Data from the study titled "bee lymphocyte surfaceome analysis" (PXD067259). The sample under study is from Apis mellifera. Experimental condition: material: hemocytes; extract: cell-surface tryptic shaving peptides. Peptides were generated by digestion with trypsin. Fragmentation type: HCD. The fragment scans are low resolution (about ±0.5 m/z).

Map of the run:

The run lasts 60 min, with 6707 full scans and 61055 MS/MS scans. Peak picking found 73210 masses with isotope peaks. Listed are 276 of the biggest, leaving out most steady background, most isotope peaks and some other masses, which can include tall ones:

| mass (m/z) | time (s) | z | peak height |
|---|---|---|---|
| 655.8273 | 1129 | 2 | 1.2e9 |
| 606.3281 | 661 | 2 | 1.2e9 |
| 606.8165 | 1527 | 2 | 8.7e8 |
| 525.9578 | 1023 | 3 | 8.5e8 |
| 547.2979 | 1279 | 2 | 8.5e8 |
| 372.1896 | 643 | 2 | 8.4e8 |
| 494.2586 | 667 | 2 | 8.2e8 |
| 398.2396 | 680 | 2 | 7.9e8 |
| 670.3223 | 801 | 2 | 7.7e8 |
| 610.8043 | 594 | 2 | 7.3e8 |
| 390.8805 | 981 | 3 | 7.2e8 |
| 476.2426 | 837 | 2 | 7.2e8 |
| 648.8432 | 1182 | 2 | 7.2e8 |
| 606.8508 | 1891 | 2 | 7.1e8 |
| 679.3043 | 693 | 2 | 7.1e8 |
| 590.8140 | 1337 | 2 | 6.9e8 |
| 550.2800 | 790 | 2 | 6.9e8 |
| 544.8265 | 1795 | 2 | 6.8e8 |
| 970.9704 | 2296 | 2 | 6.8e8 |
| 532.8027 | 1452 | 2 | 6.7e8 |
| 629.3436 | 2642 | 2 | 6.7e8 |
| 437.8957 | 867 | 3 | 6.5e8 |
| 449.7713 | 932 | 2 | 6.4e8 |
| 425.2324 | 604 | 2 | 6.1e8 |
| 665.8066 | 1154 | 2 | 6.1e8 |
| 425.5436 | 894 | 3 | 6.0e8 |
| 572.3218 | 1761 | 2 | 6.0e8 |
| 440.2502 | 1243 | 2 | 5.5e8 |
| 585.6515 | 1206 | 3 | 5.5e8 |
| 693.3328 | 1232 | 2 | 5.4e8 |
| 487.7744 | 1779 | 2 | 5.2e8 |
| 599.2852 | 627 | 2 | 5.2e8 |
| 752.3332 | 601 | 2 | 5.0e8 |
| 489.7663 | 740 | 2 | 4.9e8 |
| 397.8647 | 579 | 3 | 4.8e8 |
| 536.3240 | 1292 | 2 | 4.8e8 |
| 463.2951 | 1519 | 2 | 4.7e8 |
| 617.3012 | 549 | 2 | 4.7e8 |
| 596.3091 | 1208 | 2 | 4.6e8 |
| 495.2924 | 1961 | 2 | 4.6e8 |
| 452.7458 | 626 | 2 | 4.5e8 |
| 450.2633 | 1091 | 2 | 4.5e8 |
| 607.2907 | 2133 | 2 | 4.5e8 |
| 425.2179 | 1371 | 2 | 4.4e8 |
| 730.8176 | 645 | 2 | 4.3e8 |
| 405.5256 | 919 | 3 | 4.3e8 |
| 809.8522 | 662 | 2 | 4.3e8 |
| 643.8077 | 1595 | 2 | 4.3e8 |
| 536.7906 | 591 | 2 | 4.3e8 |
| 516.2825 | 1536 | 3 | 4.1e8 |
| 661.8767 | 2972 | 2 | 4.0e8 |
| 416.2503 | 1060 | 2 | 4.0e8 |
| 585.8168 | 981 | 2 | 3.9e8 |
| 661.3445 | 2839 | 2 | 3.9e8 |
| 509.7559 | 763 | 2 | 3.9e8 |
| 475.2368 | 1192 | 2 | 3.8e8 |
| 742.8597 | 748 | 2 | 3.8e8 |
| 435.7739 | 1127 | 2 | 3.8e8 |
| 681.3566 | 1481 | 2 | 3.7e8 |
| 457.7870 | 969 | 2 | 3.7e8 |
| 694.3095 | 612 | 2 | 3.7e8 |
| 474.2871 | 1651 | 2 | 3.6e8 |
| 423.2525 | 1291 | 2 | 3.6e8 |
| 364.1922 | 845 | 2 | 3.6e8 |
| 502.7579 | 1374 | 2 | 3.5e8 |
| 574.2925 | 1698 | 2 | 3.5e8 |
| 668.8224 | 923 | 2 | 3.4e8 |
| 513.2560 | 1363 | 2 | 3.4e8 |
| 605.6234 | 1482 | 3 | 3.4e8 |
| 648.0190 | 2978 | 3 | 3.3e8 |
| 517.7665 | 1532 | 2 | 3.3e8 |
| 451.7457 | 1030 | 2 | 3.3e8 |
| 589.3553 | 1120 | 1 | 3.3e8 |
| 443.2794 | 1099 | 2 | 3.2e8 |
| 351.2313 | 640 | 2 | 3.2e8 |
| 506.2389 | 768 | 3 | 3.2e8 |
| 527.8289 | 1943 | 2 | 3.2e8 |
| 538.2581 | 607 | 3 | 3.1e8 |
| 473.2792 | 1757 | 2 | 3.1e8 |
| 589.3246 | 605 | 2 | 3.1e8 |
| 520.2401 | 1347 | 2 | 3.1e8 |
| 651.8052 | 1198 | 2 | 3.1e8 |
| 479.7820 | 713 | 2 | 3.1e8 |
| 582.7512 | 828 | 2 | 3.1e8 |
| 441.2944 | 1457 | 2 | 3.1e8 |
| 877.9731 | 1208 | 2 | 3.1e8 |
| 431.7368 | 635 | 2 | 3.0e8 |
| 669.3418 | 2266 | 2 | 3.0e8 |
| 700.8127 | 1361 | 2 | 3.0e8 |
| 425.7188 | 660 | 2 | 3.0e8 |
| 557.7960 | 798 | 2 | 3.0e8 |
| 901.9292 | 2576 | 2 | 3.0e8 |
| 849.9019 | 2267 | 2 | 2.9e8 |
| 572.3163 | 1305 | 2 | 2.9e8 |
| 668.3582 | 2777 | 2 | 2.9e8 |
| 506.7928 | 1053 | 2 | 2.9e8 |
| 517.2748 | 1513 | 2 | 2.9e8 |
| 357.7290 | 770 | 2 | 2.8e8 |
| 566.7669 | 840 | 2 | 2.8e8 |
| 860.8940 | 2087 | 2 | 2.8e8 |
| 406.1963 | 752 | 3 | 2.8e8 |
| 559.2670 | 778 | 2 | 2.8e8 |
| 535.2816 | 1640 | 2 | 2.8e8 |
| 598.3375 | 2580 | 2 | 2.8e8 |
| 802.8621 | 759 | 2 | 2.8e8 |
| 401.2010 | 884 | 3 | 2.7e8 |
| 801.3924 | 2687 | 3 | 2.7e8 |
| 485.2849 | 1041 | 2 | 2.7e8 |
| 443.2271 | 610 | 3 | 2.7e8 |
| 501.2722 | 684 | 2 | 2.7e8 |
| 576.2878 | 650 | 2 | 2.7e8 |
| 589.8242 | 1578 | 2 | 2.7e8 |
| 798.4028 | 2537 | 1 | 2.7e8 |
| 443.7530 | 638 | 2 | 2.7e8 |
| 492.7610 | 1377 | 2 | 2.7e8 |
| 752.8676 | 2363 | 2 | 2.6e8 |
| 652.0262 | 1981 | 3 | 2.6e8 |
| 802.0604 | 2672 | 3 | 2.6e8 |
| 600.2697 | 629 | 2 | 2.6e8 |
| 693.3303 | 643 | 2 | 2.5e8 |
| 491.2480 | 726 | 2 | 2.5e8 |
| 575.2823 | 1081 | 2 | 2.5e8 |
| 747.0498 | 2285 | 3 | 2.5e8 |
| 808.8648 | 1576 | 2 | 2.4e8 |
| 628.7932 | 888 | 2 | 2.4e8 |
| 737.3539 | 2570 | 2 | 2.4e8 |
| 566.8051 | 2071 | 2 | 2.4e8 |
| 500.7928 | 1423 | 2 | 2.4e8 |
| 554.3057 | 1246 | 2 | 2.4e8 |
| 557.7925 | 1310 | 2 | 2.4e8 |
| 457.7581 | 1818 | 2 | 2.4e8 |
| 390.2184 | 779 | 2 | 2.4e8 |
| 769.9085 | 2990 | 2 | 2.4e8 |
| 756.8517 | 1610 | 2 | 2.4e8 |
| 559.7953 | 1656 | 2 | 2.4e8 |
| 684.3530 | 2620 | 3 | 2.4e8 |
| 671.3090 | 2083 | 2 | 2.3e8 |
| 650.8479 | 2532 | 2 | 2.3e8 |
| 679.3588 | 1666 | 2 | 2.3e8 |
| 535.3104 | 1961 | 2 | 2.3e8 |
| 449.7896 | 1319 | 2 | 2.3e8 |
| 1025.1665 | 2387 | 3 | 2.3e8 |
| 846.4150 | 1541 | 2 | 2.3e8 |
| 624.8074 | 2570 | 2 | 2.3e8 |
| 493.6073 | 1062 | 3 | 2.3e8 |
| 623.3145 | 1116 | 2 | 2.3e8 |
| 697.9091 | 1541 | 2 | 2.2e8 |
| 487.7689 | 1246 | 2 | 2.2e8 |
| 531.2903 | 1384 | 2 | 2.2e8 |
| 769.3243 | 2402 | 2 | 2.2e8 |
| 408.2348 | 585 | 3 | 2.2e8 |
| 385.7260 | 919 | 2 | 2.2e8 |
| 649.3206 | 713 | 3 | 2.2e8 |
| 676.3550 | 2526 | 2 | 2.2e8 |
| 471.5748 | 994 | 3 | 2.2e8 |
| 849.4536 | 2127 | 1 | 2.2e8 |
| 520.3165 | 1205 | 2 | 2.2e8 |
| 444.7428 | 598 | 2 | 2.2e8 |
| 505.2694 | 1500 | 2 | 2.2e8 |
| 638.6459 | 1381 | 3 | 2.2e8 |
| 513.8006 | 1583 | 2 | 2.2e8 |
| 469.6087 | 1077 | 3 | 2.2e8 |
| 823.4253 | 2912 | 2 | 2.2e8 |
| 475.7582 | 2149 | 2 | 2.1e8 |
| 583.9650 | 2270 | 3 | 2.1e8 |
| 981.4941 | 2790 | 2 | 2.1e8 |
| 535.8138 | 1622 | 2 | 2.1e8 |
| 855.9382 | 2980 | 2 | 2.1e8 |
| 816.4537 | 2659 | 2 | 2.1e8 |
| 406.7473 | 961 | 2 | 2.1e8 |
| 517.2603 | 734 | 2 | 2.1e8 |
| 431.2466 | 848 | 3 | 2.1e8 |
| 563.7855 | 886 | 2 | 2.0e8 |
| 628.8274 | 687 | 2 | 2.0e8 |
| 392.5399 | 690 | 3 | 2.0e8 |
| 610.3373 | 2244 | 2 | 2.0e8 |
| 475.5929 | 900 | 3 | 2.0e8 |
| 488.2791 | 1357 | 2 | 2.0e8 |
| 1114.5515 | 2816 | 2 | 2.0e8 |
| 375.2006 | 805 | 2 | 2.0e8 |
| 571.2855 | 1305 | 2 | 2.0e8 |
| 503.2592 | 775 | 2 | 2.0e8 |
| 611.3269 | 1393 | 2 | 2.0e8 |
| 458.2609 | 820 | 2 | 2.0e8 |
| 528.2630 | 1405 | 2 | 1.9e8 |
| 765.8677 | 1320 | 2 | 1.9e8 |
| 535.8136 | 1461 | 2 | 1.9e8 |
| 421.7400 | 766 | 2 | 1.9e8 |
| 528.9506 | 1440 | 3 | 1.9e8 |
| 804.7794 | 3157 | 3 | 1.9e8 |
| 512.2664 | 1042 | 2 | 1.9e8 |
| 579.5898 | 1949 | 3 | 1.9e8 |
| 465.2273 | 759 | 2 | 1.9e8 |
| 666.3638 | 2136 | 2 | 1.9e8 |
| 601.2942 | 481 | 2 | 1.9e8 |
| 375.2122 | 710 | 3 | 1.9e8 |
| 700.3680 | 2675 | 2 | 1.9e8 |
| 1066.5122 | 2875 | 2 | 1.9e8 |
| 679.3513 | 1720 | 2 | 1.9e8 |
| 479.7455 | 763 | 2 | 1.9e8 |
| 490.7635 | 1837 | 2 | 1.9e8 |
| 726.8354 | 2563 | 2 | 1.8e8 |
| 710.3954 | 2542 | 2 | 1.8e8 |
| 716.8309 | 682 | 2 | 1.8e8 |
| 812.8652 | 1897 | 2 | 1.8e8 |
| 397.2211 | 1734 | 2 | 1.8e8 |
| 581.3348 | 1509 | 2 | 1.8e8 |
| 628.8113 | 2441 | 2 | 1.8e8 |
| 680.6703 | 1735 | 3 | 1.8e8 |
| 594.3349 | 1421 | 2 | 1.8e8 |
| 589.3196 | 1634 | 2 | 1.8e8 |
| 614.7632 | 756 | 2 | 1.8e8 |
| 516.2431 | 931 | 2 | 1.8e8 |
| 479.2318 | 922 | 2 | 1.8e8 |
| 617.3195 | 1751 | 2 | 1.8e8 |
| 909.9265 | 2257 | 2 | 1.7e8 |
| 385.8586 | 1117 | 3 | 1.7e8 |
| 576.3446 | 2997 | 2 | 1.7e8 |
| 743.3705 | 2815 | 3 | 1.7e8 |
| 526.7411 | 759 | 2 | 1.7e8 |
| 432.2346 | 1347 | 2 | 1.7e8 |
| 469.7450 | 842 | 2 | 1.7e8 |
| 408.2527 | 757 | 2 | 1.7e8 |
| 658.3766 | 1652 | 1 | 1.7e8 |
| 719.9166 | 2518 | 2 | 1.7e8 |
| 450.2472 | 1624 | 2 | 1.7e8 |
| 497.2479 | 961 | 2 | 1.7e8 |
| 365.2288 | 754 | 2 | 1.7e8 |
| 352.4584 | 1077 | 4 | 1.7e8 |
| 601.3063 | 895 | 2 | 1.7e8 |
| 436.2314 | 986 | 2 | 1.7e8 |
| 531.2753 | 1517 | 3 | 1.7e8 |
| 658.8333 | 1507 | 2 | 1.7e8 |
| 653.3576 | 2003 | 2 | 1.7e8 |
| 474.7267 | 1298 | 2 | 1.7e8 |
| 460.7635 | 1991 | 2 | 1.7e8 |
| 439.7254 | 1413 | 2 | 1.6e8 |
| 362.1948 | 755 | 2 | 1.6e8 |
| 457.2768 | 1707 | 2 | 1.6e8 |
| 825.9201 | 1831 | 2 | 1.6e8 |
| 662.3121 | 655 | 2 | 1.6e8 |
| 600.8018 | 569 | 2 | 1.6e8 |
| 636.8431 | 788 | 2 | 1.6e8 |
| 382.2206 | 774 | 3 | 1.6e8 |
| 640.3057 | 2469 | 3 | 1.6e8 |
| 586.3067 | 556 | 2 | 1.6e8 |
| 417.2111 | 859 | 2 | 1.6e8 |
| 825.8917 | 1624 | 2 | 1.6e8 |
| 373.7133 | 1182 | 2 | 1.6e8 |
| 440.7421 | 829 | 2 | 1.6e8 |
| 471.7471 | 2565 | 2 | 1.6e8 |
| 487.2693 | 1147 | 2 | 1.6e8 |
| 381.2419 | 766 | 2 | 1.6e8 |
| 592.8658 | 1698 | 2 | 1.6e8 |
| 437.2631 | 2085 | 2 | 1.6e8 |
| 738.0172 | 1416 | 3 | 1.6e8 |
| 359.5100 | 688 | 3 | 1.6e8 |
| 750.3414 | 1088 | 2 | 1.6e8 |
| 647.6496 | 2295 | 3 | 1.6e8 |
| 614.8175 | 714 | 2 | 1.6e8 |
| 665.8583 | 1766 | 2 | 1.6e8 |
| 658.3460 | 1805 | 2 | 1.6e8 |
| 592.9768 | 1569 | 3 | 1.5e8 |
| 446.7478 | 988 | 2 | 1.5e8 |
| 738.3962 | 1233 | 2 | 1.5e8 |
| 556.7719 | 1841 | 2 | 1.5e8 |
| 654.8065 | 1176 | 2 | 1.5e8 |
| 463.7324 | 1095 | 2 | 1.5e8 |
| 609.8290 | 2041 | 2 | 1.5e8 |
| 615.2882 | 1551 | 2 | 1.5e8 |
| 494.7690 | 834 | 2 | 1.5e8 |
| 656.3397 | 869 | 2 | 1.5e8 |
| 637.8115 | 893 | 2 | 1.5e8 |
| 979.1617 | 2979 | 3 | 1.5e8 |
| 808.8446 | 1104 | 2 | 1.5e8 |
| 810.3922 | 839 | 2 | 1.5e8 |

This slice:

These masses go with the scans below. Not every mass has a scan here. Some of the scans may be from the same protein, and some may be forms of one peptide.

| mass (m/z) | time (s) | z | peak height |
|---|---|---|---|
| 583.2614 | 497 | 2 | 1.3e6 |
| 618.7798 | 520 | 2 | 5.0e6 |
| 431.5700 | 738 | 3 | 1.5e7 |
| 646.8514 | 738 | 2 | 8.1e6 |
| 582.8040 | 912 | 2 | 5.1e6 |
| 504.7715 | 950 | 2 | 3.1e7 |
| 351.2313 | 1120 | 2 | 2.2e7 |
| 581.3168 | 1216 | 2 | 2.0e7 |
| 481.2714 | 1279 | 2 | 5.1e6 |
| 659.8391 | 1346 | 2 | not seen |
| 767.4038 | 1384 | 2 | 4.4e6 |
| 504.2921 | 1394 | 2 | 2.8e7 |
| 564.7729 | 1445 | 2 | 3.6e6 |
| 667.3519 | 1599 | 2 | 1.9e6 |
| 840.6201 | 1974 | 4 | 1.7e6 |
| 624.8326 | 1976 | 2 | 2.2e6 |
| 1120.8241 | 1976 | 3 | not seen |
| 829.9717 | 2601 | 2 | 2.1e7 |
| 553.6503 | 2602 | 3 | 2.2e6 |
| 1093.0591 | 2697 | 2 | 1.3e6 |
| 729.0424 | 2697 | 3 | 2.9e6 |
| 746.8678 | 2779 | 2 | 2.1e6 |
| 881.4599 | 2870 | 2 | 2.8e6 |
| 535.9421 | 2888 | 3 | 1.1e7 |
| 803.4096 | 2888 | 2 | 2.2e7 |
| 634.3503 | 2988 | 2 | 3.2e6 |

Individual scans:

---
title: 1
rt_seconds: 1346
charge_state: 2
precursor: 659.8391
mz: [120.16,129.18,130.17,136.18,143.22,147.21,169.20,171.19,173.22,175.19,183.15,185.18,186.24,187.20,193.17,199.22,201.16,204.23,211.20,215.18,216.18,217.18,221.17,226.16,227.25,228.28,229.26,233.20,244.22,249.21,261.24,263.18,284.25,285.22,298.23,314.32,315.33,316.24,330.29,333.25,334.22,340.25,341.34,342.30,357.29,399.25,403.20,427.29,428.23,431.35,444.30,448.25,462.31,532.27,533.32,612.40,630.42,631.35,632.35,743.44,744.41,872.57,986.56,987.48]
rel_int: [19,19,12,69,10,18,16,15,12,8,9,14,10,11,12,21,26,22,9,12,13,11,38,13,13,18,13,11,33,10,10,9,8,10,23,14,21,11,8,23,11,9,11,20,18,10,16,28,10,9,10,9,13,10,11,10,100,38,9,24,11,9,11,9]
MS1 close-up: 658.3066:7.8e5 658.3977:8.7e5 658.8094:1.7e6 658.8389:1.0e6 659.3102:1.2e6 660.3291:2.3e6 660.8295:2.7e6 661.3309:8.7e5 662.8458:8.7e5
ID: no peptide assigned

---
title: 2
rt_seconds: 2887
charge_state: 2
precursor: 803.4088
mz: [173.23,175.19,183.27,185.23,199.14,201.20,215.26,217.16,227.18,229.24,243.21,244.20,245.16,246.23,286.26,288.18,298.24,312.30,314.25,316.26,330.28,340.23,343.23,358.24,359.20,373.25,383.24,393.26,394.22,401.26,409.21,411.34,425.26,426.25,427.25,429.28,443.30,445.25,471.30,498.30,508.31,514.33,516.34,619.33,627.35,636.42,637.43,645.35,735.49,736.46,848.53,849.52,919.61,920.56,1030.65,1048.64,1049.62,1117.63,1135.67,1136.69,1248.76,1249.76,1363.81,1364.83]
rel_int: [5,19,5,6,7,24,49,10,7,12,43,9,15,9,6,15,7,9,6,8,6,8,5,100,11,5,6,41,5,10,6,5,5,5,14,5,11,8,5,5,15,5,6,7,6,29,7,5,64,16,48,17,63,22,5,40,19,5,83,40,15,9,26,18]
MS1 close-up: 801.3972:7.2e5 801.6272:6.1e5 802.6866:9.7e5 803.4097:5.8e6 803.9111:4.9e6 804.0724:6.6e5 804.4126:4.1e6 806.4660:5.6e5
ID: LEDLSEAIVQDFAR (very high)
From: Transmembrane emp24 domain-containing protein bai (LOC409026, A0A7M7R370)
Peak identities:
175.19 y1+
215.26 a2+
229.24 y2-NH3+
243.21 b2+
246.23 y2+
330.28 a3+
340.23 b3-H2O+
358.24 b3+
359.20 b3+ isotope
393.26 y3+
394.22 y3+ isotope
443.30 a4+
471.30 b4+
508.31 y4+
619.33 y5-NH3+
636.42 y5+
637.43 y5+ isotope
735.49 y6+
736.46 y6+ isotope
848.53 y7+
849.52 y7+ isotope
919.61 y8+
920.56 y8+ isotope
1030.65 y9-H2O+
1048.64 y9+
1049.62 y9+ isotope
1117.63 y10-H2O+
1135.67 y10+
1136.69 y10+ isotope
1248.76 y11+
1249.76 y11+ isotope
1363.81 y12+
1364.83 y12+ isotope

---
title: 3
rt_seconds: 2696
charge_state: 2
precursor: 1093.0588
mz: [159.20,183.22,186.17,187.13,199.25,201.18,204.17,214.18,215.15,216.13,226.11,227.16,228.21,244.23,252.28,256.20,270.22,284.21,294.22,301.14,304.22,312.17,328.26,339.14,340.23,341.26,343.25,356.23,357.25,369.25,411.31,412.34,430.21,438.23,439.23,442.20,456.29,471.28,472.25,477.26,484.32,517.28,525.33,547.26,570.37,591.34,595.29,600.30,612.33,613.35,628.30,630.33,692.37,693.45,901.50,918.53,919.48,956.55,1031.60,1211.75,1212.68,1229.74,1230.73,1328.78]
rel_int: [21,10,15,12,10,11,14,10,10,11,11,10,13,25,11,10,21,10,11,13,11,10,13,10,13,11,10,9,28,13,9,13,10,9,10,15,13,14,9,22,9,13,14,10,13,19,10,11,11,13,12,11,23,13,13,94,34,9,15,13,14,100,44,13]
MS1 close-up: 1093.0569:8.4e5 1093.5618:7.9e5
ID: LSSVNELNVPTLPETNWGSK (high)
From: Epoxide hydrolase (406152, A0A7M7R746)
Peak identities:
159.20 immonium W
183.22 b2-H2O+
201.18 b2+
270.22 b3-H2O+
369.25 b4-H2O+
477.26 y4+
484.32 b5-NH3+
591.34 y5+
612.33 b6-H2O+
613.35 b6-NH3+
630.33 b6+
692.37 y6+
693.45 y6+ isotope
901.50 y8-NH3+
918.53 y8+
919.48 y8+ isotope
956.55 b9+
1031.60 y9+
1212.68 y11-NH3+
1229.74 y11+
1230.73 y11+ isotope
1328.78 y12+

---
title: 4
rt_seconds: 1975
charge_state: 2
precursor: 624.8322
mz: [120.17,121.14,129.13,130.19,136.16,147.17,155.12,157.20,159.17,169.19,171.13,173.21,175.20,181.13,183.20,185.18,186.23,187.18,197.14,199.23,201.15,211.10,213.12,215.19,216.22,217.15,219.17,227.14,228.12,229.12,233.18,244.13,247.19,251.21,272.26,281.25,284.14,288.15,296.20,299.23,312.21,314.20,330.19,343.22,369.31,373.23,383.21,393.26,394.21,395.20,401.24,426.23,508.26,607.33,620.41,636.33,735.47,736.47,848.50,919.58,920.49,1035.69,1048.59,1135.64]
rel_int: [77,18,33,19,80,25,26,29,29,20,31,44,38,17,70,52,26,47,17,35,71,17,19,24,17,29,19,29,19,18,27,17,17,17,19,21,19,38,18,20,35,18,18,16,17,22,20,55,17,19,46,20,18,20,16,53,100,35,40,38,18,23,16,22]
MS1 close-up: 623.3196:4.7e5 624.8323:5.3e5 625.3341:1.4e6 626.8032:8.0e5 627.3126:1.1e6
Relative to scan 2, this peptide measures about 357.15 Da lighter. Recurring here: scan 2's y3+, y4+, y5+, y6+, y7+, y8+, y9+ and y10+.
ID: LSEAIVQDFAR (very high)
From: Transmembrane emp24 domain-containing protein bai (LOC409026, A0A7M7R370)
Peak identities:
120.17 immonium F
157.20 y1-H2O+
173.21 a2+
175.20 y1+
183.20 b2-H2O+
201.15 b2+
312.21 b3-H2O+
330.19 b3+
373.23 a4+
383.21 b4-H2O+
393.26 y3+
394.21 y3+ isotope
401.24 b4+
508.26 y4+
636.33 y5+
735.47 y6+
736.47 y6+ isotope
848.50 y7+
919.58 y8+
920.49 y8+ isotope
1048.59 y9+
1135.64 y10+

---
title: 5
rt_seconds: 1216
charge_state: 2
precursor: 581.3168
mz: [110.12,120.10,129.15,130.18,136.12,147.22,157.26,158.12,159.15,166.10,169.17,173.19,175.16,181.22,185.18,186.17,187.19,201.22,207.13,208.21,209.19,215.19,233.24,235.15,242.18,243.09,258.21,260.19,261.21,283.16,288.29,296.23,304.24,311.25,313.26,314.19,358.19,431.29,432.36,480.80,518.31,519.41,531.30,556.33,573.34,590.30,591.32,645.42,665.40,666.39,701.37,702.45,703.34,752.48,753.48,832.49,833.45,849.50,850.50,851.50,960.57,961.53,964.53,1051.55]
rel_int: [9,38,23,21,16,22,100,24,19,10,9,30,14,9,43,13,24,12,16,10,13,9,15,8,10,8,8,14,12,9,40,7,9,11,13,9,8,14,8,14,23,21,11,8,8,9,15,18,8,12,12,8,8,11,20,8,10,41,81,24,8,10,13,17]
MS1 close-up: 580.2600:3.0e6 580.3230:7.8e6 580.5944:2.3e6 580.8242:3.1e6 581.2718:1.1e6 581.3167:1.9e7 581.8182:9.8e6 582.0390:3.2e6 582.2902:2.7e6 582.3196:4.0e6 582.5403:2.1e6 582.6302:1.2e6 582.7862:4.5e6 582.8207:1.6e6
ID: AIQPSFSGNIK (very high)
From: Transmembrane emp24 domain-containing protein bai (LOC409026, A0A7M7R370)
Peak identities:
120.10 immonium F
129.15 y1-H2O+
147.22 y1+
157.26 a2+
185.18 b2+
242.18 y2-H2O+
260.19 y2+
296.23 b3-NH3+
313.26 b3+
431.29 y4+
518.31 y5+
665.40 y6+
752.48 y7+
832.49 y8-NH3+
849.50 y8+
960.57 y9-NH3+

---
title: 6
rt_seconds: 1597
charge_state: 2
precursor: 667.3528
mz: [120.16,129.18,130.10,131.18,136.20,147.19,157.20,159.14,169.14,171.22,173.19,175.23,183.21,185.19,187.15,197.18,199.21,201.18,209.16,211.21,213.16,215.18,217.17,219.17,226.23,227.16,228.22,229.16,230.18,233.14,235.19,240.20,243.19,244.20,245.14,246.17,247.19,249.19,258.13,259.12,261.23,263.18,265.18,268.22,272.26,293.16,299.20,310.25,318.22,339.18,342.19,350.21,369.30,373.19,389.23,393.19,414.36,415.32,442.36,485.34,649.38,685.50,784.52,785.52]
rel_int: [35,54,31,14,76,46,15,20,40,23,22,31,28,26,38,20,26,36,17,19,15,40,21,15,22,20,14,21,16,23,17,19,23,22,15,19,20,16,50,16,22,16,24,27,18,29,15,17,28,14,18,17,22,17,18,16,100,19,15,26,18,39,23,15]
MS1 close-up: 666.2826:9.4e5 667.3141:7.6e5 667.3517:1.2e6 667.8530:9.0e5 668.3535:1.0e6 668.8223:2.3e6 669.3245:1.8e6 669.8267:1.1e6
ID: AGEYEVSLAPAVK (very high)
From: Transmembrane emp24 domain-containing protein bai (LOC409026, A0A7M7R370)
Peak identities:
129.18 b2+
136.20 immonium Y
147.19 y1+
240.20 b3-H2O+
246.17 y2+
258.13 b3+
414.36 y4+
415.32 y4+ isotope
485.34 y5+
649.38 b6+
685.50 y7+
784.52 y8+

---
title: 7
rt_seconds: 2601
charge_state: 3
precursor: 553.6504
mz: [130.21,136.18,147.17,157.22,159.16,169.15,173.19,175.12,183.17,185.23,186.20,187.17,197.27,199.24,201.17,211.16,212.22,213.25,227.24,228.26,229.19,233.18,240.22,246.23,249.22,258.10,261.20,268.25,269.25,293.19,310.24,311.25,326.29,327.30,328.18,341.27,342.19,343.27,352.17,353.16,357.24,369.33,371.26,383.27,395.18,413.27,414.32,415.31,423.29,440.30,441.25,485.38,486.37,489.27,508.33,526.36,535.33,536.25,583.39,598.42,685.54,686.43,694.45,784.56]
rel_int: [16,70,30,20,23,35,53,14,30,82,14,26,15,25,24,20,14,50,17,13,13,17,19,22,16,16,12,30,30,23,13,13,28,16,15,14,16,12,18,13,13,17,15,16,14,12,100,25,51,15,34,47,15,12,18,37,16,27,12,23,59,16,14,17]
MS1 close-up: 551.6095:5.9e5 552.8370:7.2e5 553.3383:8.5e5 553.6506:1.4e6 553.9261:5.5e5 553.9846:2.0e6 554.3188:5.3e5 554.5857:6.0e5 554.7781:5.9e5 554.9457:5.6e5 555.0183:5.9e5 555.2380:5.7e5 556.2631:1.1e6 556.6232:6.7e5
Relative to scan 6, the neutral mass is about 325.24 Da heavier. Recurring here: scan 6's y1+, y2+, y4+, y5+, y7+ and y8+. Shifted by that mass: that scan's b3+ to 583.39 (b6+ here).
ID: VLLAGEYEVSLAPAVK (very high)
From: Transmembrane emp24 domain-containing protein bai (LOC409026, A0A7M7R370)
Peak identities:
136.18 immonium Y
147.17 y1+
185.23 a2+
213.25 b2+
229.19 y2-NH3+
246.23 y2+
326.29 b3+
369.33 a4+
414.32 y4+
415.31 y4+ isotope
485.38 y5+
486.37 y5+ isotope
583.39 b6+
598.42 y6+
685.54 y7+
686.43 y7+ isotope
784.56 y8+

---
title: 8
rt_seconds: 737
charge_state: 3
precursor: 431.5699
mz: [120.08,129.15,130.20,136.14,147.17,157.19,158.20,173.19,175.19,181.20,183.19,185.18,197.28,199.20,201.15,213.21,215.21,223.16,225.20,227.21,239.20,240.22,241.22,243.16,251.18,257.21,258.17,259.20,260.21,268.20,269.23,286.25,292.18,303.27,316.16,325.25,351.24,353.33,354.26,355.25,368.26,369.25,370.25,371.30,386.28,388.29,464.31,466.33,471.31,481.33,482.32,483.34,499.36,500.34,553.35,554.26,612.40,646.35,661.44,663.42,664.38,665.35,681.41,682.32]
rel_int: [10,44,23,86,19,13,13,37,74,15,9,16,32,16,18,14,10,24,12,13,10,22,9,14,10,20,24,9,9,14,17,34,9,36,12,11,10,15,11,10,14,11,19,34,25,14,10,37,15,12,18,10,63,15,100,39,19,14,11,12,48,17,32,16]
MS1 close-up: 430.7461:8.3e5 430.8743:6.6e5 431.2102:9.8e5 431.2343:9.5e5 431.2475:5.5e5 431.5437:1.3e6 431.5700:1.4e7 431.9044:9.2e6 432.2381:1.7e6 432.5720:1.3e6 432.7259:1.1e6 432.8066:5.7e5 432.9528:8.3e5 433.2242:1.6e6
ID: KQELLQSYQR (very high)
From: Ribosomal protein L19 (rpl19, A0A7M7LQA9)
Peak identities:
129.15 b2++
136.14 immonium Y
157.19 y1-H2O+
175.19 y1+
239.20 b2-H2O+
240.22 b2-NH3+
257.21 b2+
303.27 y2+
368.26 b3-H2O+
386.28 b3+
466.33 y3+
481.33 b4-H2O+
482.32 b4-NH3+
499.36 b4+
500.34 b4+ isotope
553.35 y4+
554.26 y4+ isotope
612.40 b5+
681.41 y5+
682.32 y5+ isotope

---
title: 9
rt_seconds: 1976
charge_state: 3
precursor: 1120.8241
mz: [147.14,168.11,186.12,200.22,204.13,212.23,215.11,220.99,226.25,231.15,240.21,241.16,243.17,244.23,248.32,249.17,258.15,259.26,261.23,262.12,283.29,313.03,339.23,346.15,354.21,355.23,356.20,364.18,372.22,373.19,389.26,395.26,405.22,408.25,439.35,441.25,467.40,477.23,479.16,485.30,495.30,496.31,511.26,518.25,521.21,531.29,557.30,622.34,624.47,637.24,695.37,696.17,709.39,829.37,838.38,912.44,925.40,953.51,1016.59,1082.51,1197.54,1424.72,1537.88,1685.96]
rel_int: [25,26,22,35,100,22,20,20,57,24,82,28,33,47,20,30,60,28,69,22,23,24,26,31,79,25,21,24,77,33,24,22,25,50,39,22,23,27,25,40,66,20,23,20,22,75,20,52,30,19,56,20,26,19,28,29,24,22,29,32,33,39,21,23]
ID: EQNIHSGEQEEHQEFINLDEEEAESFNK isolated at M+1 (very high)
From: Myeloid leukemia factor isoform X1 (409877, A0A7M7IJ92)
Peak identities:
147.14 y1+
240.21 b2-H2O+
243.17 y2-H2O+
248.32 y4++
258.15 b2+
261.23 y2+
354.21 b3-H2O+
372.22 b3+
408.25 y3+
477.23 y8++ or y4-H2O+
485.30 b4+
495.30 y4+
496.31 y4+ isotope
622.34 b5+
624.47 y5+
695.37 y6+
696.17 y6+ isotope
709.39 b6+
829.37 b14-H2O++
838.38 b14++
953.51 y8+
1016.59 b17-H2O++
1082.51 y9+
1197.54 y10+
1424.72 y12+
1537.88 y13+

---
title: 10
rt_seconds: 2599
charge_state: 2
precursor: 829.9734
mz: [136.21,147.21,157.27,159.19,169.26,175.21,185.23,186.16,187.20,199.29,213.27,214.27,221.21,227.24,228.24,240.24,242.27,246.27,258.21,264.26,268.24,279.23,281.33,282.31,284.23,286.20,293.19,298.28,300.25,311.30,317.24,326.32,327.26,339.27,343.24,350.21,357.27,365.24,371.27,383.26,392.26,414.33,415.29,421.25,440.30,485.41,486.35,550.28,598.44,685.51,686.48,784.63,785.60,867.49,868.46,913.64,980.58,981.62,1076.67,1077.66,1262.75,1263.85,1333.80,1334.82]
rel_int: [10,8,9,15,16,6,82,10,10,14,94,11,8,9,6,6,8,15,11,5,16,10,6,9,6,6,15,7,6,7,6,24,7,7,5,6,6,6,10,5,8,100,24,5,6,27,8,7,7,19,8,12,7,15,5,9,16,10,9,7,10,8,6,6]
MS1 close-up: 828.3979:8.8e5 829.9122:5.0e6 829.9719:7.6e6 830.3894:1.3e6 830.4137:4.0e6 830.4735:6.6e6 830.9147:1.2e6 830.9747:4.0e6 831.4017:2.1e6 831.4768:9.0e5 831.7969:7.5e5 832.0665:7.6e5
The same neutral mass as scan 7, at another charge and at about the same time. The peaks in common include that scan's b3+, y1+, y2+, y4+, y5+, y6+, y7+ and y8+.
ID: VLLAGEYEVSLAPAVK (very high)
From: Transmembrane emp24 domain-containing protein bai (LOC409026, A0A7M7R370)
Peak identities:
136.21 immonium Y
147.21 y1+
185.23 a2+
213.27 b2+
246.27 y2+
298.28 a3+
300.25 y3-NH3+
317.24 y3+
326.32 b3+
414.33 y4+
415.29 y4+ isotope
485.41 y5+
486.35 y5+ isotope
598.44 y6+
685.51 y7+
686.48 y7+ isotope
784.63 y8+
785.60 y8+ isotope
913.64 y9+
1076.67 y10+
1077.66 y10+ isotope
1262.75 y12+
1263.85 y12+ isotope
1333.80 y13+
1334.82 y13+ isotope

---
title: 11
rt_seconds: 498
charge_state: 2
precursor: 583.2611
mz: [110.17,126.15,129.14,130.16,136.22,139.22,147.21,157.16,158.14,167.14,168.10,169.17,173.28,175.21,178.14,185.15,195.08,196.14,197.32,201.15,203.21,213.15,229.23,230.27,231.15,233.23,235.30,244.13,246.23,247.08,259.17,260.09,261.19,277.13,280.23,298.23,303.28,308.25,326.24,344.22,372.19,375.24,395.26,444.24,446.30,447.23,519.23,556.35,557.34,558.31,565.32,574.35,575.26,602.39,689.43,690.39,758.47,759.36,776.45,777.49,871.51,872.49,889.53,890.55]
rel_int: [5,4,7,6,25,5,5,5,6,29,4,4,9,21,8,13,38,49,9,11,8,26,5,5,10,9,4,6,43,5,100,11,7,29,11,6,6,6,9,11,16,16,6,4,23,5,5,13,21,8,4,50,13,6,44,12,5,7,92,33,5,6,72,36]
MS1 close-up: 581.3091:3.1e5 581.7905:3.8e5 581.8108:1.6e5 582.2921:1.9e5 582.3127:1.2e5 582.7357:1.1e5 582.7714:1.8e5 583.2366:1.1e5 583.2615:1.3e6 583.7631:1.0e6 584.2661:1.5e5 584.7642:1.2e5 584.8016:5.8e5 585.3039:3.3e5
ID: EM(ox)LSDQAEAR (very high)
From: Ribosomal protein L19 (rpl19, A0A7M7LQA9)
Peak identities:
157.16 y1-H2O+
158.14 y1-NH3+
175.21 y1+
229.23 y2-NH3+
246.23 y2+
259.17 b2-H2O+
277.13 b2+
372.19 b3-H2O+
375.24 y3+
446.30 y4+
447.23 y4+ isotope
556.35 y5-H2O+
557.34 y5-NH3+
558.31 y5-NH3+ isotope
689.43 y6+
690.39 y6+ isotope
758.47 y7-H2O+
759.36 y7-NH3+
776.45 y7+
777.49 y7+ isotope
871.51 y8-H2O+
872.49 y8-NH3+
889.53 y8+
890.55 y8+ isotope

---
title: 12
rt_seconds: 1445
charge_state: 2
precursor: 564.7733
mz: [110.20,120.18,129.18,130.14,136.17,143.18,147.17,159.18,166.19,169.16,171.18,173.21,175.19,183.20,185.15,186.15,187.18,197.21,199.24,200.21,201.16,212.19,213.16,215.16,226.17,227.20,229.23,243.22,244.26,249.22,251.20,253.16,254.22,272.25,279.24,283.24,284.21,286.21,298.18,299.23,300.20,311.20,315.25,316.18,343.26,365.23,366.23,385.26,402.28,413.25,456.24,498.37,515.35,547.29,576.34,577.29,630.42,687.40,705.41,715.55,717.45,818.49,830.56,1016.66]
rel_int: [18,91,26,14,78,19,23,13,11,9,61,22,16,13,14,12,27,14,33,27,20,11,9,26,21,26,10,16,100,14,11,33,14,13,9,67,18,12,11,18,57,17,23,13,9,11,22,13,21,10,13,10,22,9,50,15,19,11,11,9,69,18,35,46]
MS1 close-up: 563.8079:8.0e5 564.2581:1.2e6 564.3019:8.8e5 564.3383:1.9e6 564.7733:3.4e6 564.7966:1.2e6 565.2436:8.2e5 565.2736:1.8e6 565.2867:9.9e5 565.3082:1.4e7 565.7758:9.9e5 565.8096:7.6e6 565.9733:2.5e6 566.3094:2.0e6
ID: FYLEPNSMK (high)
From: Transmembrane emp24 domain-containing protein bai (LOC409026, A0A7M7R370)
Peak identities:
129.18 y1-H2O+
136.17 immonium Y
147.17 y1+
283.24 a2+
311.20 b2+
365.23 y3+
576.34 y5+
577.29 y5+ isotope
705.41 y6+
818.49 y7+

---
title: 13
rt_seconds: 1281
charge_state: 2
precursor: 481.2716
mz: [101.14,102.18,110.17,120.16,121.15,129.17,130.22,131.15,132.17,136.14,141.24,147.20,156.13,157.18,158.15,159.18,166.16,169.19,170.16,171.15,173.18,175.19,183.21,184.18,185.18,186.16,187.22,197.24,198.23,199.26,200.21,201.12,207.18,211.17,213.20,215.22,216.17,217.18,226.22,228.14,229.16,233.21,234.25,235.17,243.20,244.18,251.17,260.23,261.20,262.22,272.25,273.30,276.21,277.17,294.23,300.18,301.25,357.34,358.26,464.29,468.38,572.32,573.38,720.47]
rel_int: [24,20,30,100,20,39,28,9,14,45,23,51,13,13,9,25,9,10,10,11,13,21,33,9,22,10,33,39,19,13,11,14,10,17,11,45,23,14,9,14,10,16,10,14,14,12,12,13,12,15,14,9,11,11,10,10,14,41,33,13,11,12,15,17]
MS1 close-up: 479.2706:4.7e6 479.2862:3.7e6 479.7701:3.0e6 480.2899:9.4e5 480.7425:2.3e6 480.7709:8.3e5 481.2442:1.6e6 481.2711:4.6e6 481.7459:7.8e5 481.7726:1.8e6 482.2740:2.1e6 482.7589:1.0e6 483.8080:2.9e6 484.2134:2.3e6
ID: unassigned

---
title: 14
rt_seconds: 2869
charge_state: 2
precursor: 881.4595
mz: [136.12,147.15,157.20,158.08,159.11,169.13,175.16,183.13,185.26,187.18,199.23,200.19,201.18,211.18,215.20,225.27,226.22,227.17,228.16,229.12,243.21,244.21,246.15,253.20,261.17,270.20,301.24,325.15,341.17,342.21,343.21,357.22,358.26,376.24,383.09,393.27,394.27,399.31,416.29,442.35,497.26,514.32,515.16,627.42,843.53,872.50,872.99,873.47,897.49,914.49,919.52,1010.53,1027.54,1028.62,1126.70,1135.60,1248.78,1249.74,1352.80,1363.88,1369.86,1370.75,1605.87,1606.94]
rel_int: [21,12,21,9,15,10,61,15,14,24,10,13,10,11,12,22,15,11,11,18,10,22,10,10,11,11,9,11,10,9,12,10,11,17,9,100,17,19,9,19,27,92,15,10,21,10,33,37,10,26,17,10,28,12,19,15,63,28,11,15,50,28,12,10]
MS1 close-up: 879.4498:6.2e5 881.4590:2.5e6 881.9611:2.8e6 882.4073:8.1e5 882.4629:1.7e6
Relative to scan 2, this peptide measures about 156.10 Da heavier. Recurring here: that scan's y1+, y2+, y3+, y8+, y10+, y11+ and y12+. Moved by the same mass: scan 2's b2+ to 399.31 (b3+ here), b3+ to 514.32 (b4+ here), b4+ to 627.42 (b5+ here).
ID: RLEDLSEAIVQDFAR (very high)
From: Transmembrane emp24 domain-containing protein bai (LOC409026, A0A7M7R370)
Peak identities:
157.20 y1-H2O+
175.16 y1+
229.12 y2-NH3+
246.15 y2+
253.20 b2-NH3+
270.20 b2+
376.24 y3-NH3+
393.27 y3+
394.27 y3+ isotope
399.31 b3+
497.26 b4-NH3+
514.32 b4+
515.16 b4+ isotope
627.42 b5+
843.53 b7+
872.50 precursor-H2O++
897.49 b8-NH3+
914.49 b8+
919.52 y8+
1010.53 b9-NH3+
1027.54 b9+
1028.62 b9+ isotope
1126.70 b10+
1135.60 y10+
1248.78 y11+
1249.74 y11+ isotope
1352.80 b12-NH3+
1363.88 y12+
1369.86 b12+
1370.75 b12+ isotope
1605.87 y14+
1606.94 y14+ isotope

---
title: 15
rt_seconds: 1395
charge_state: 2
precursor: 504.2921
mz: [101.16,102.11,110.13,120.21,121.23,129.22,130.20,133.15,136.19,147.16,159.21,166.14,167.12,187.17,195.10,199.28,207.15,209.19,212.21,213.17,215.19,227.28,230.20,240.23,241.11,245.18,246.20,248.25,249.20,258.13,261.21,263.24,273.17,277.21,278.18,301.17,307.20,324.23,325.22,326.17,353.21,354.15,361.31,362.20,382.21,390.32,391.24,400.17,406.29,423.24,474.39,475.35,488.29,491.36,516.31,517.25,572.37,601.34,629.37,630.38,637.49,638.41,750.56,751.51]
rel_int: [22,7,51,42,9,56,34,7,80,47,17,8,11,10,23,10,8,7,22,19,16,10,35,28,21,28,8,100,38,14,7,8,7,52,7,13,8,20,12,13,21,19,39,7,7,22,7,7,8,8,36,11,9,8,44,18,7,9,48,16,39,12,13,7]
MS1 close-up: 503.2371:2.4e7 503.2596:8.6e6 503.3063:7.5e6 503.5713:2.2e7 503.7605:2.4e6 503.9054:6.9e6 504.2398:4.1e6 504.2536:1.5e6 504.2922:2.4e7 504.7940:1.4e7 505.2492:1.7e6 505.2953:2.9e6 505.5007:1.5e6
ID: QEIYLITK (very high)
From: Transmembrane emp24 domain-containing protein bai (LOC409026, A0A7M7R370)
Peak identities:
101.16 a1+
129.22 y1-H2O+
136.19 immonium Y
147.16 y1+
230.20 a2+
240.23 b2-H2O+
248.25 y2+
258.13 b2+
353.21 b3-H2O+
361.31 y3+
362.20 y3+ isotope
474.39 y4+
475.35 y4+ isotope
516.31 b4-H2O+
629.37 b5-H2O+
637.49 y5+
638.41 y5+ isotope
750.56 y6+
751.51 y6+ isotope

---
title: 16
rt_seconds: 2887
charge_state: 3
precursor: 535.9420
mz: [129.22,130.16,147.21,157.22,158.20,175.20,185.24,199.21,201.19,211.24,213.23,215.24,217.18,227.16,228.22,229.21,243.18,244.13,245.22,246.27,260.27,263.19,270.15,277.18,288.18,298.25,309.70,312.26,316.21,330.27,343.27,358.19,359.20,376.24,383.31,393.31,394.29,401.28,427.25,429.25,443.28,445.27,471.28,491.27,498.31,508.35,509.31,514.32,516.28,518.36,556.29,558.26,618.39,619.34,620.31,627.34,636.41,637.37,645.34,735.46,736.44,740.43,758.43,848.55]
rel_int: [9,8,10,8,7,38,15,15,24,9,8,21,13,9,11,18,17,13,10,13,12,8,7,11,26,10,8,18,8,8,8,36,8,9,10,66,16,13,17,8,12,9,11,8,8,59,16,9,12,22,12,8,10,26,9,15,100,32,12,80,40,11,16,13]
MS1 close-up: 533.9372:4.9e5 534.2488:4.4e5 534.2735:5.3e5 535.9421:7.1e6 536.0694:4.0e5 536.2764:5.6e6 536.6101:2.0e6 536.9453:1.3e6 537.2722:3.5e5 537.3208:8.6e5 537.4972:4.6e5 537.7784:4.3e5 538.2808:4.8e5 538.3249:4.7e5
Same neutral mass as scan 2, at another charge and at about the same time. The peaks in common include scan 2's b4+, y1+, y2+, y3+, y4+, y5+, y6+ and y7+.
ID: LEDLSEAIVQDFAR (very high)
From: Transmembrane emp24 domain-containing protein bai (LOC409026, A0A7M7R370)
Peak identities:
157.22 y1-H2O+
175.20 y1+
215.24 a2+
228.22 y2-H2O+
229.21 y2-NH3+
243.18 b2+
246.27 y2+
330.27 a3+
358.19 b3+
359.20 b3+ isotope
376.24 y3-NH3+
393.31 y3+
394.29 y3+ isotope
427.25 b8-H2O++
443.28 a4+
471.28 b4+
491.27 y4-NH3+
508.35 y4+
509.31 y4+ isotope
558.26 b5+
618.39 y5-H2O+
619.34 y5-NH3+
620.31 y5-NH3+ isotope
636.41 y5+
637.37 y5+ isotope
735.46 y6+
736.44 y6+ isotope
740.43 b7-H2O+
758.43 b7+
848.55 y7+

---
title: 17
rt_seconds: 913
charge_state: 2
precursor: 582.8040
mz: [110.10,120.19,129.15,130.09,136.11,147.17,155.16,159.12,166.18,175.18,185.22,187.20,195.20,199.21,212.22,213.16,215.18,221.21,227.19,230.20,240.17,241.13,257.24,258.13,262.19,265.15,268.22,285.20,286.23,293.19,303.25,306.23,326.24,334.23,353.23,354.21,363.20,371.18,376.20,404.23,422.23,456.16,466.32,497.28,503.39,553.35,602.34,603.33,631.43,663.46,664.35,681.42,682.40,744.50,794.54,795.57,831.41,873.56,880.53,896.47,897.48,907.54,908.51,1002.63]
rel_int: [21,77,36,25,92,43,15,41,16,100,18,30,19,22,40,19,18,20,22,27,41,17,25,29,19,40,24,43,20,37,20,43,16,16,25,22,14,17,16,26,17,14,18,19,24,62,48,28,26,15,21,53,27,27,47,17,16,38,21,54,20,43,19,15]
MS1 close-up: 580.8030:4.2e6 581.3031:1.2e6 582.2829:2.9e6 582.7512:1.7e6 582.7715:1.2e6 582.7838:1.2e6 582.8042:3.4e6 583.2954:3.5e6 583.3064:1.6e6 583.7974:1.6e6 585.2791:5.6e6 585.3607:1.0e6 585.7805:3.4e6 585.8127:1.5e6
Compared with scan 8, the neutral mass is about 128.09 Da lighter. The peaks in common include that scan's y1+, y2+, y3+, y4+ and y5+. Moved by the same mass: scan 8's b3+ to 258.13 (b2+ here), b4+ to 371.18 (b3+ here).
ID: QELLQSYQR (very high)
From: Ribosomal protein L19 (rpl19, A0A7M7LQA9)
Peak identities:
136.11 immonium Y
175.18 y1+
230.20 a2+
240.17 b2-H2O+
258.13 b2+
285.20 y2-H2O+
303.25 y2+
353.23 b3-H2O+
371.18 b3+
466.32 y3+
553.35 y4+
664.35 y5-NH3+
681.42 y5+
794.54 y6+
795.57 y6+ isotope
907.54 y7+
908.51 y7+ isotope

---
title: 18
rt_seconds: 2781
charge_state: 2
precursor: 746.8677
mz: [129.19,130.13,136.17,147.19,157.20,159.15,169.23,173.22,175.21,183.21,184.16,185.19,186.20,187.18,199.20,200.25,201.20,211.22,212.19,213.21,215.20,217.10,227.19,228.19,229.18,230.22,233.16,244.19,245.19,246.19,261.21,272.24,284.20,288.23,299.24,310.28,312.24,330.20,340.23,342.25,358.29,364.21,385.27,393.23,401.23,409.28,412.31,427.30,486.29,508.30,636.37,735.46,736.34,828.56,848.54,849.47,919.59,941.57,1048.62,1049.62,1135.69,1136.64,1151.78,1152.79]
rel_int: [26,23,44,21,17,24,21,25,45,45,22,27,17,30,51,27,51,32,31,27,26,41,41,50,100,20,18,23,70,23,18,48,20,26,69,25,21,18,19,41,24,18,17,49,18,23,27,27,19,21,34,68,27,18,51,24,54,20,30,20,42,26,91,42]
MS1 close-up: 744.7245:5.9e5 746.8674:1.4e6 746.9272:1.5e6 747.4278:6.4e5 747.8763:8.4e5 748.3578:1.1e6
Compared with scan 2, this peptide measures about 113.08 Da lighter. The peaks in common include scan 2's y3+, y4+, y5+, y6+, y7+, y8+, y9+ and y10+. Moved by the same mass: scan 2's b3+ to 245.19 (b2+ here), b4+ to 358.29 (b3+ here).
ID: EDLSEAIVQDFAR (very high)
From: Transmembrane emp24 domain-containing protein bai (LOC409026, A0A7M7R370)
Peak identities:
157.20 y1-H2O+
175.21 y1+
217.10 a2+
227.19 b2-H2O+
228.19 y2-H2O+
245.19 b2+
246.19 y2+
330.20 a3+
340.23 b3-H2O+
358.29 b3+
393.23 y3+
427.30 b4-H2O+
508.30 y4+
636.37 y5+
735.46 y6+
736.34 y6+ isotope
848.54 y7+
849.47 y7+ isotope
919.59 y8+
1048.62 y9+
1049.62 y9+ isotope
1135.69 y10+
1136.64 y10+ isotope

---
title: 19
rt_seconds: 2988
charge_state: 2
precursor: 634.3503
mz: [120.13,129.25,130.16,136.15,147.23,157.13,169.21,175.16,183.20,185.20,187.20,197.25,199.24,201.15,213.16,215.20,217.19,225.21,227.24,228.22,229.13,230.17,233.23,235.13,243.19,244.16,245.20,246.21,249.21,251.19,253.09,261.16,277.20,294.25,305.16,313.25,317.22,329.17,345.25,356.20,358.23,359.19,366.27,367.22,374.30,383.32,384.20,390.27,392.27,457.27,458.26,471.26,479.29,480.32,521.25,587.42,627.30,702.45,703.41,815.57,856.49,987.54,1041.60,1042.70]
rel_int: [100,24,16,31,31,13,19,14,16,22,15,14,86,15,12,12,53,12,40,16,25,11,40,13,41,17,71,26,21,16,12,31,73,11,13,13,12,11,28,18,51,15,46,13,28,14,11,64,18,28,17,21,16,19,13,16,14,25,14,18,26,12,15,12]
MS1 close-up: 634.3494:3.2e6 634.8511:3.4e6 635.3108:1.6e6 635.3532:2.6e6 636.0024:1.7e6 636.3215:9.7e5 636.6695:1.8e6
ID: LLADDIFSFVK (very high)
From: Epoxide hydrolase (406152, A0A7M7R746)
Peak identities:
120.13 immonium F
129.25 y1-H2O+
147.23 y1+
199.24 a2+
227.24 b2+
229.13 y2-NH3+
480.32 y4+
627.30 y5+
1041.60 y9+
1042.70 y9+ isotope

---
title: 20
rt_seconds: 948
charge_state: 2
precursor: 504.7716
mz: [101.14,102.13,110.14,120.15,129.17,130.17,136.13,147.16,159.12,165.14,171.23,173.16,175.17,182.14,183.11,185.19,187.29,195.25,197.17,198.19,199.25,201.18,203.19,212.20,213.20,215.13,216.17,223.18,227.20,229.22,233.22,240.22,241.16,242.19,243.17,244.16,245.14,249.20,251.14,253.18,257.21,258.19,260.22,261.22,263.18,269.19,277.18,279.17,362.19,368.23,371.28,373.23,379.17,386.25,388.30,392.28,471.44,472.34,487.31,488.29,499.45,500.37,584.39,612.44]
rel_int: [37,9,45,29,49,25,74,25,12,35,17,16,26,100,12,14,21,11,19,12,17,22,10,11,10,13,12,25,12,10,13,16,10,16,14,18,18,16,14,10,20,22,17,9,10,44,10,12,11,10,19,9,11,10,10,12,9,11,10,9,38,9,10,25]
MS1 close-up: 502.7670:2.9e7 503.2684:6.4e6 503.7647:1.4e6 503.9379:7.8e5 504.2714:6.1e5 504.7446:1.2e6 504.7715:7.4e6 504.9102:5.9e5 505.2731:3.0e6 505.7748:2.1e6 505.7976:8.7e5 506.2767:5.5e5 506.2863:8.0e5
Against scan 8, this peptide measures about 284.16 Da lighter. The peaks in common include scan 8's b2+, b3+, b4+ and b5+. Moved by the same mass: scan 8's y3+ to 182.14 (y1+ here), y4+ to 269.19 (y2+ here).
ID: KQELLQSY (very high)
From: Ribosomal protein L19 (rpl19, A0A7M7LQA9)
Peak identities:
101.14 a1+
136.13 immonium Y
182.14 y1+
229.22 a2+
240.22 b2-NH3+
251.14 y2-H2O+
257.21 b2+
269.19 y2+
368.23 b3-H2O+
379.17 y3-H2O+
386.25 b3+
499.45 b4+
500.37 b4+ isotope
612.44 b5+

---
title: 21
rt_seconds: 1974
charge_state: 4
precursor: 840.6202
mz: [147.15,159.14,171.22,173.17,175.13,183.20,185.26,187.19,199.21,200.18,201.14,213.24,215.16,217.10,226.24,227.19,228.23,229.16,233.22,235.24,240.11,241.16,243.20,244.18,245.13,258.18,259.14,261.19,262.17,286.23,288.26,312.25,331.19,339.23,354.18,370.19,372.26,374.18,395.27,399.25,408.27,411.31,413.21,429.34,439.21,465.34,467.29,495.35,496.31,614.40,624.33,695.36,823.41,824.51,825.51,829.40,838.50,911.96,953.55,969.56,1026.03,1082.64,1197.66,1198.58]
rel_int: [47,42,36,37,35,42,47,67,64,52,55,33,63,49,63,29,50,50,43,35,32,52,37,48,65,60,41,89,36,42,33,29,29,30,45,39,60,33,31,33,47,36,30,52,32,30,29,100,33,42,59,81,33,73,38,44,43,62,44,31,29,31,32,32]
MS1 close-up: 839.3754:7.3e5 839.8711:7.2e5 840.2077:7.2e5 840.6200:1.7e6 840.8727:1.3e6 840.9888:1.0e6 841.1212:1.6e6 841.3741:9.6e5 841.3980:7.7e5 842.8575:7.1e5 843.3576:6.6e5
ID: EQNIHSGEQEEHQEFINLDEEEAESFNK (very high)
From: Myeloid leukemia factor isoform X1 (409877, A0A7M7IJ92)
Peak identities:
147.15 y1+
258.18 b2+
261.19 y2+
354.18 b3-H2O+
372.26 b3+
408.27 y3+
467.29 b4-H2O+
495.35 y4+
496.31 y4+ isotope
624.33 y5+
695.36 y6+
824.51 y7+
825.51 y7+ isotope
838.50 b14++
911.96 b15++
953.55 y8+
1197.66 y10+

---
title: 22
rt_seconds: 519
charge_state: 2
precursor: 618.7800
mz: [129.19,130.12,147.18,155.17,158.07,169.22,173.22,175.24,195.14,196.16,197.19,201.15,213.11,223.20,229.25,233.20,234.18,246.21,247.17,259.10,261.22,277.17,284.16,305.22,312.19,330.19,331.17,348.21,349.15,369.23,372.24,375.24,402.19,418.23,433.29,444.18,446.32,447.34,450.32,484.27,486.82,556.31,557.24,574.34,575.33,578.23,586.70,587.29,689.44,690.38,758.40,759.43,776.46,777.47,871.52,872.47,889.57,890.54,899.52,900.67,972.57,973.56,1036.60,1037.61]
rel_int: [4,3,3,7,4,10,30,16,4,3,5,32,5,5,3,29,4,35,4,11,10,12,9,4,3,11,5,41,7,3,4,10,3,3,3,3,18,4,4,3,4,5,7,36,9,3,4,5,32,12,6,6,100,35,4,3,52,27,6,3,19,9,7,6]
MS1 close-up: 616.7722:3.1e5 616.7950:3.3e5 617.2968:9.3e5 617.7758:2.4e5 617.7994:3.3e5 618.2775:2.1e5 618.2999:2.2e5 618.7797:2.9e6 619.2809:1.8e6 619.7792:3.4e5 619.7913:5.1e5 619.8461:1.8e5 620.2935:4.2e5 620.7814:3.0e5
Compared with scan 11, this peptide measures about 71.04 Da heavier. Recurring here: that scan's y1+, y2+, y3+, y4+, y6+, y7+ and y8+. Moved by the same mass: that scan's b2+ to 348.21 (b3+ here).
ID: AEM(ox)LSDQAEAR (very high)
From: Ribosomal protein L19 (rpl19, A0A7M7LQA9)
Peak identities:
158.07 y1-NH3+
173.22 a2+
175.24 y1+
201.15 b2+
229.25 y2-NH3+
246.21 y2+
330.19 b3-H2O+
348.21 b3+
375.24 y3+
433.29 a4+
446.32 y4+
447.34 y4+ isotope
556.31 y5-H2O+
574.34 y5+
575.33 y5+ isotope
689.44 y6+
690.38 y6+ isotope
758.40 y7-H2O+
759.43 y7-NH3+
776.46 y7+
777.47 y7+ isotope
871.52 y8-H2O+
889.57 y8+
890.54 y8+ isotope
1036.60 y9+
1037.61 y9+ isotope

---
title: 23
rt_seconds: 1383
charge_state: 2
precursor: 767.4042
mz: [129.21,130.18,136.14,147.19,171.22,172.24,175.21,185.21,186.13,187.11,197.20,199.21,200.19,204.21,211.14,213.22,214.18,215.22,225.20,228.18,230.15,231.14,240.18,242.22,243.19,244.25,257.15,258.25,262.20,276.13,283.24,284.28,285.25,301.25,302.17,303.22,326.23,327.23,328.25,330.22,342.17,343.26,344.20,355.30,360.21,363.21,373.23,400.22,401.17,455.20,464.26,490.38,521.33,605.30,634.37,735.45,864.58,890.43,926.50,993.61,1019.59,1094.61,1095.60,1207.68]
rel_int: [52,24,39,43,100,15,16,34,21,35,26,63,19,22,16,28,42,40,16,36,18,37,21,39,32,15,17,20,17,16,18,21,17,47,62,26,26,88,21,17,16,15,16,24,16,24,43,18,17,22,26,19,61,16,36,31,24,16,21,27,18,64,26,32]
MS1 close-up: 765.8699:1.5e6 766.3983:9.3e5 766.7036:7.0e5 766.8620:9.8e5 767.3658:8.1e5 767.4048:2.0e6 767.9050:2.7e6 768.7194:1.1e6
ID: VVQLTEETLGTSEK (very high)
From: Endophilin-B1 isoform X1 (LOC551100, A0A7M7GJR5)
Peak identities:
129.21 y1-H2O+
147.19 y1+
171.22 a2+
199.21 b2+
258.25 y2-H2O+
276.13 y2+
327.23 b3+
363.21 y3+
464.26 y4+
521.33 y5+
634.37 y6+
735.45 y7+
864.58 y8+
993.61 y9+
1094.61 y10+
1095.60 y10+ isotope
1207.68 y11+

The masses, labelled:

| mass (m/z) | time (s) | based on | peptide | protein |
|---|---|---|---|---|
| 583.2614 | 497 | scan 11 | EM(ox)LSDQAEAR | rpl19 |
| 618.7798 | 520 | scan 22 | AEM(ox)LSDQAEAR | rpl19 |
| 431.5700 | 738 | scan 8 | KQELLQSYQR | rpl19 |
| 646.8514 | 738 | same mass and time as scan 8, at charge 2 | KQELLQSYQR | rpl19 |
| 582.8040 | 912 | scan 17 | QELLQSYQR | rpl19 |
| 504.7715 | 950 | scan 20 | KQELLQSY | rpl19 |
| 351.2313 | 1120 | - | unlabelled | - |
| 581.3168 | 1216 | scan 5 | AIQPSFSGNIK | Transmembrane emp24 domain-containing protein bai (A0A7M7R370) |
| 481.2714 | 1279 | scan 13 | unlabelled | - |
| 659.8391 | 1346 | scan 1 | unlabelled | - |
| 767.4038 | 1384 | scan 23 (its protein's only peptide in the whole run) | VVQLTEETLGTSEK | Endophilin-B1 isoform X1 (A0A7M7GJR5) (rests on one peptide) |
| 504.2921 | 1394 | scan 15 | QEIYLITK | Transmembrane emp24 domain-containing protein bai (A0A7M7R370) |
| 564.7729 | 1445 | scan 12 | FYLEPNSMK | Transmembrane emp24 domain-containing protein bai (A0A7M7R370) |
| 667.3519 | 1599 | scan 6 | AGEYEVSLAPAVK | Transmembrane emp24 domain-containing protein bai (A0A7M7R370) |
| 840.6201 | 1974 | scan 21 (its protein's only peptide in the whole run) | EQNIHSGEQEEHQEFINLDEEEAESFNK | Myeloid leukemia factor isoform X1 (A0A7M7IJ92) (rests on one peptide) |
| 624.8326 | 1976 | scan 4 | LSEAIVQDFAR | Transmembrane emp24 domain-containing protein bai (A0A7M7R370) |
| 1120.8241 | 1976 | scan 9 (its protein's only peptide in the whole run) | EQNIHSGEQEEHQEFINLDEEEAESFNK isolated at M+1 | Myeloid leukemia factor isoform X1 (A0A7M7IJ92) (rests on one peptide) |
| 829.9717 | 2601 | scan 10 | VLLAGEYEVSLAPAVK | Transmembrane emp24 domain-containing protein bai (A0A7M7R370) |
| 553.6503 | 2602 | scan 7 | VLLAGEYEVSLAPAVK | Transmembrane emp24 domain-containing protein bai (A0A7M7R370) |
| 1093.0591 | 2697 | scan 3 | LSSVNELNVPTLPETNWGSK | Epoxide hydrolase (A0A7M7R746) |
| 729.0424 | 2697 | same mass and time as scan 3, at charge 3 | LSSVNELNVPTLPETNWGSK | Epoxide hydrolase (A0A7M7R746) |
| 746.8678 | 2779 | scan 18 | EDLSEAIVQDFAR | Transmembrane emp24 domain-containing protein bai (A0A7M7R370) |
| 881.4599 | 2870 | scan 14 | RLEDLSEAIVQDFAR | Transmembrane emp24 domain-containing protein bai (A0A7M7R370) |
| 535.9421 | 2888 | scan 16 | LEDLSEAIVQDFAR | Transmembrane emp24 domain-containing protein bai (A0A7M7R370) |
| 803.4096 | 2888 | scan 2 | LEDLSEAIVQDFAR | Transmembrane emp24 domain-containing protein bai (A0A7M7R370) |
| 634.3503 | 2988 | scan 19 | LLADDIFSFVK | Epoxide hydrolase (A0A7M7R746) |

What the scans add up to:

- Scans 2, 4, 5, 6, 7, 10, 12, 14, 15, 16 and 18: 9 peptides of Transmembrane emp24 domain-containing protein bai (LOC409026, A0A7M7R370). These scans cover residues 20-28, 38-53, 98-108, 112-119 and 145-159 of its 211 residues.
- Scans 3 and 19: 2 peptides of Epoxide hydrolase (406152, A0A7M7R746). These scans cover residues 19-38 and 436-446 of its 456 residues.
- Scans 8, 11, 17, 20 and 22: 5 peptides of Ribosomal protein L19 (rpl19, A0A7M7LQA9). These scans cover residues 152-162 and 181-190 of its 200 residues.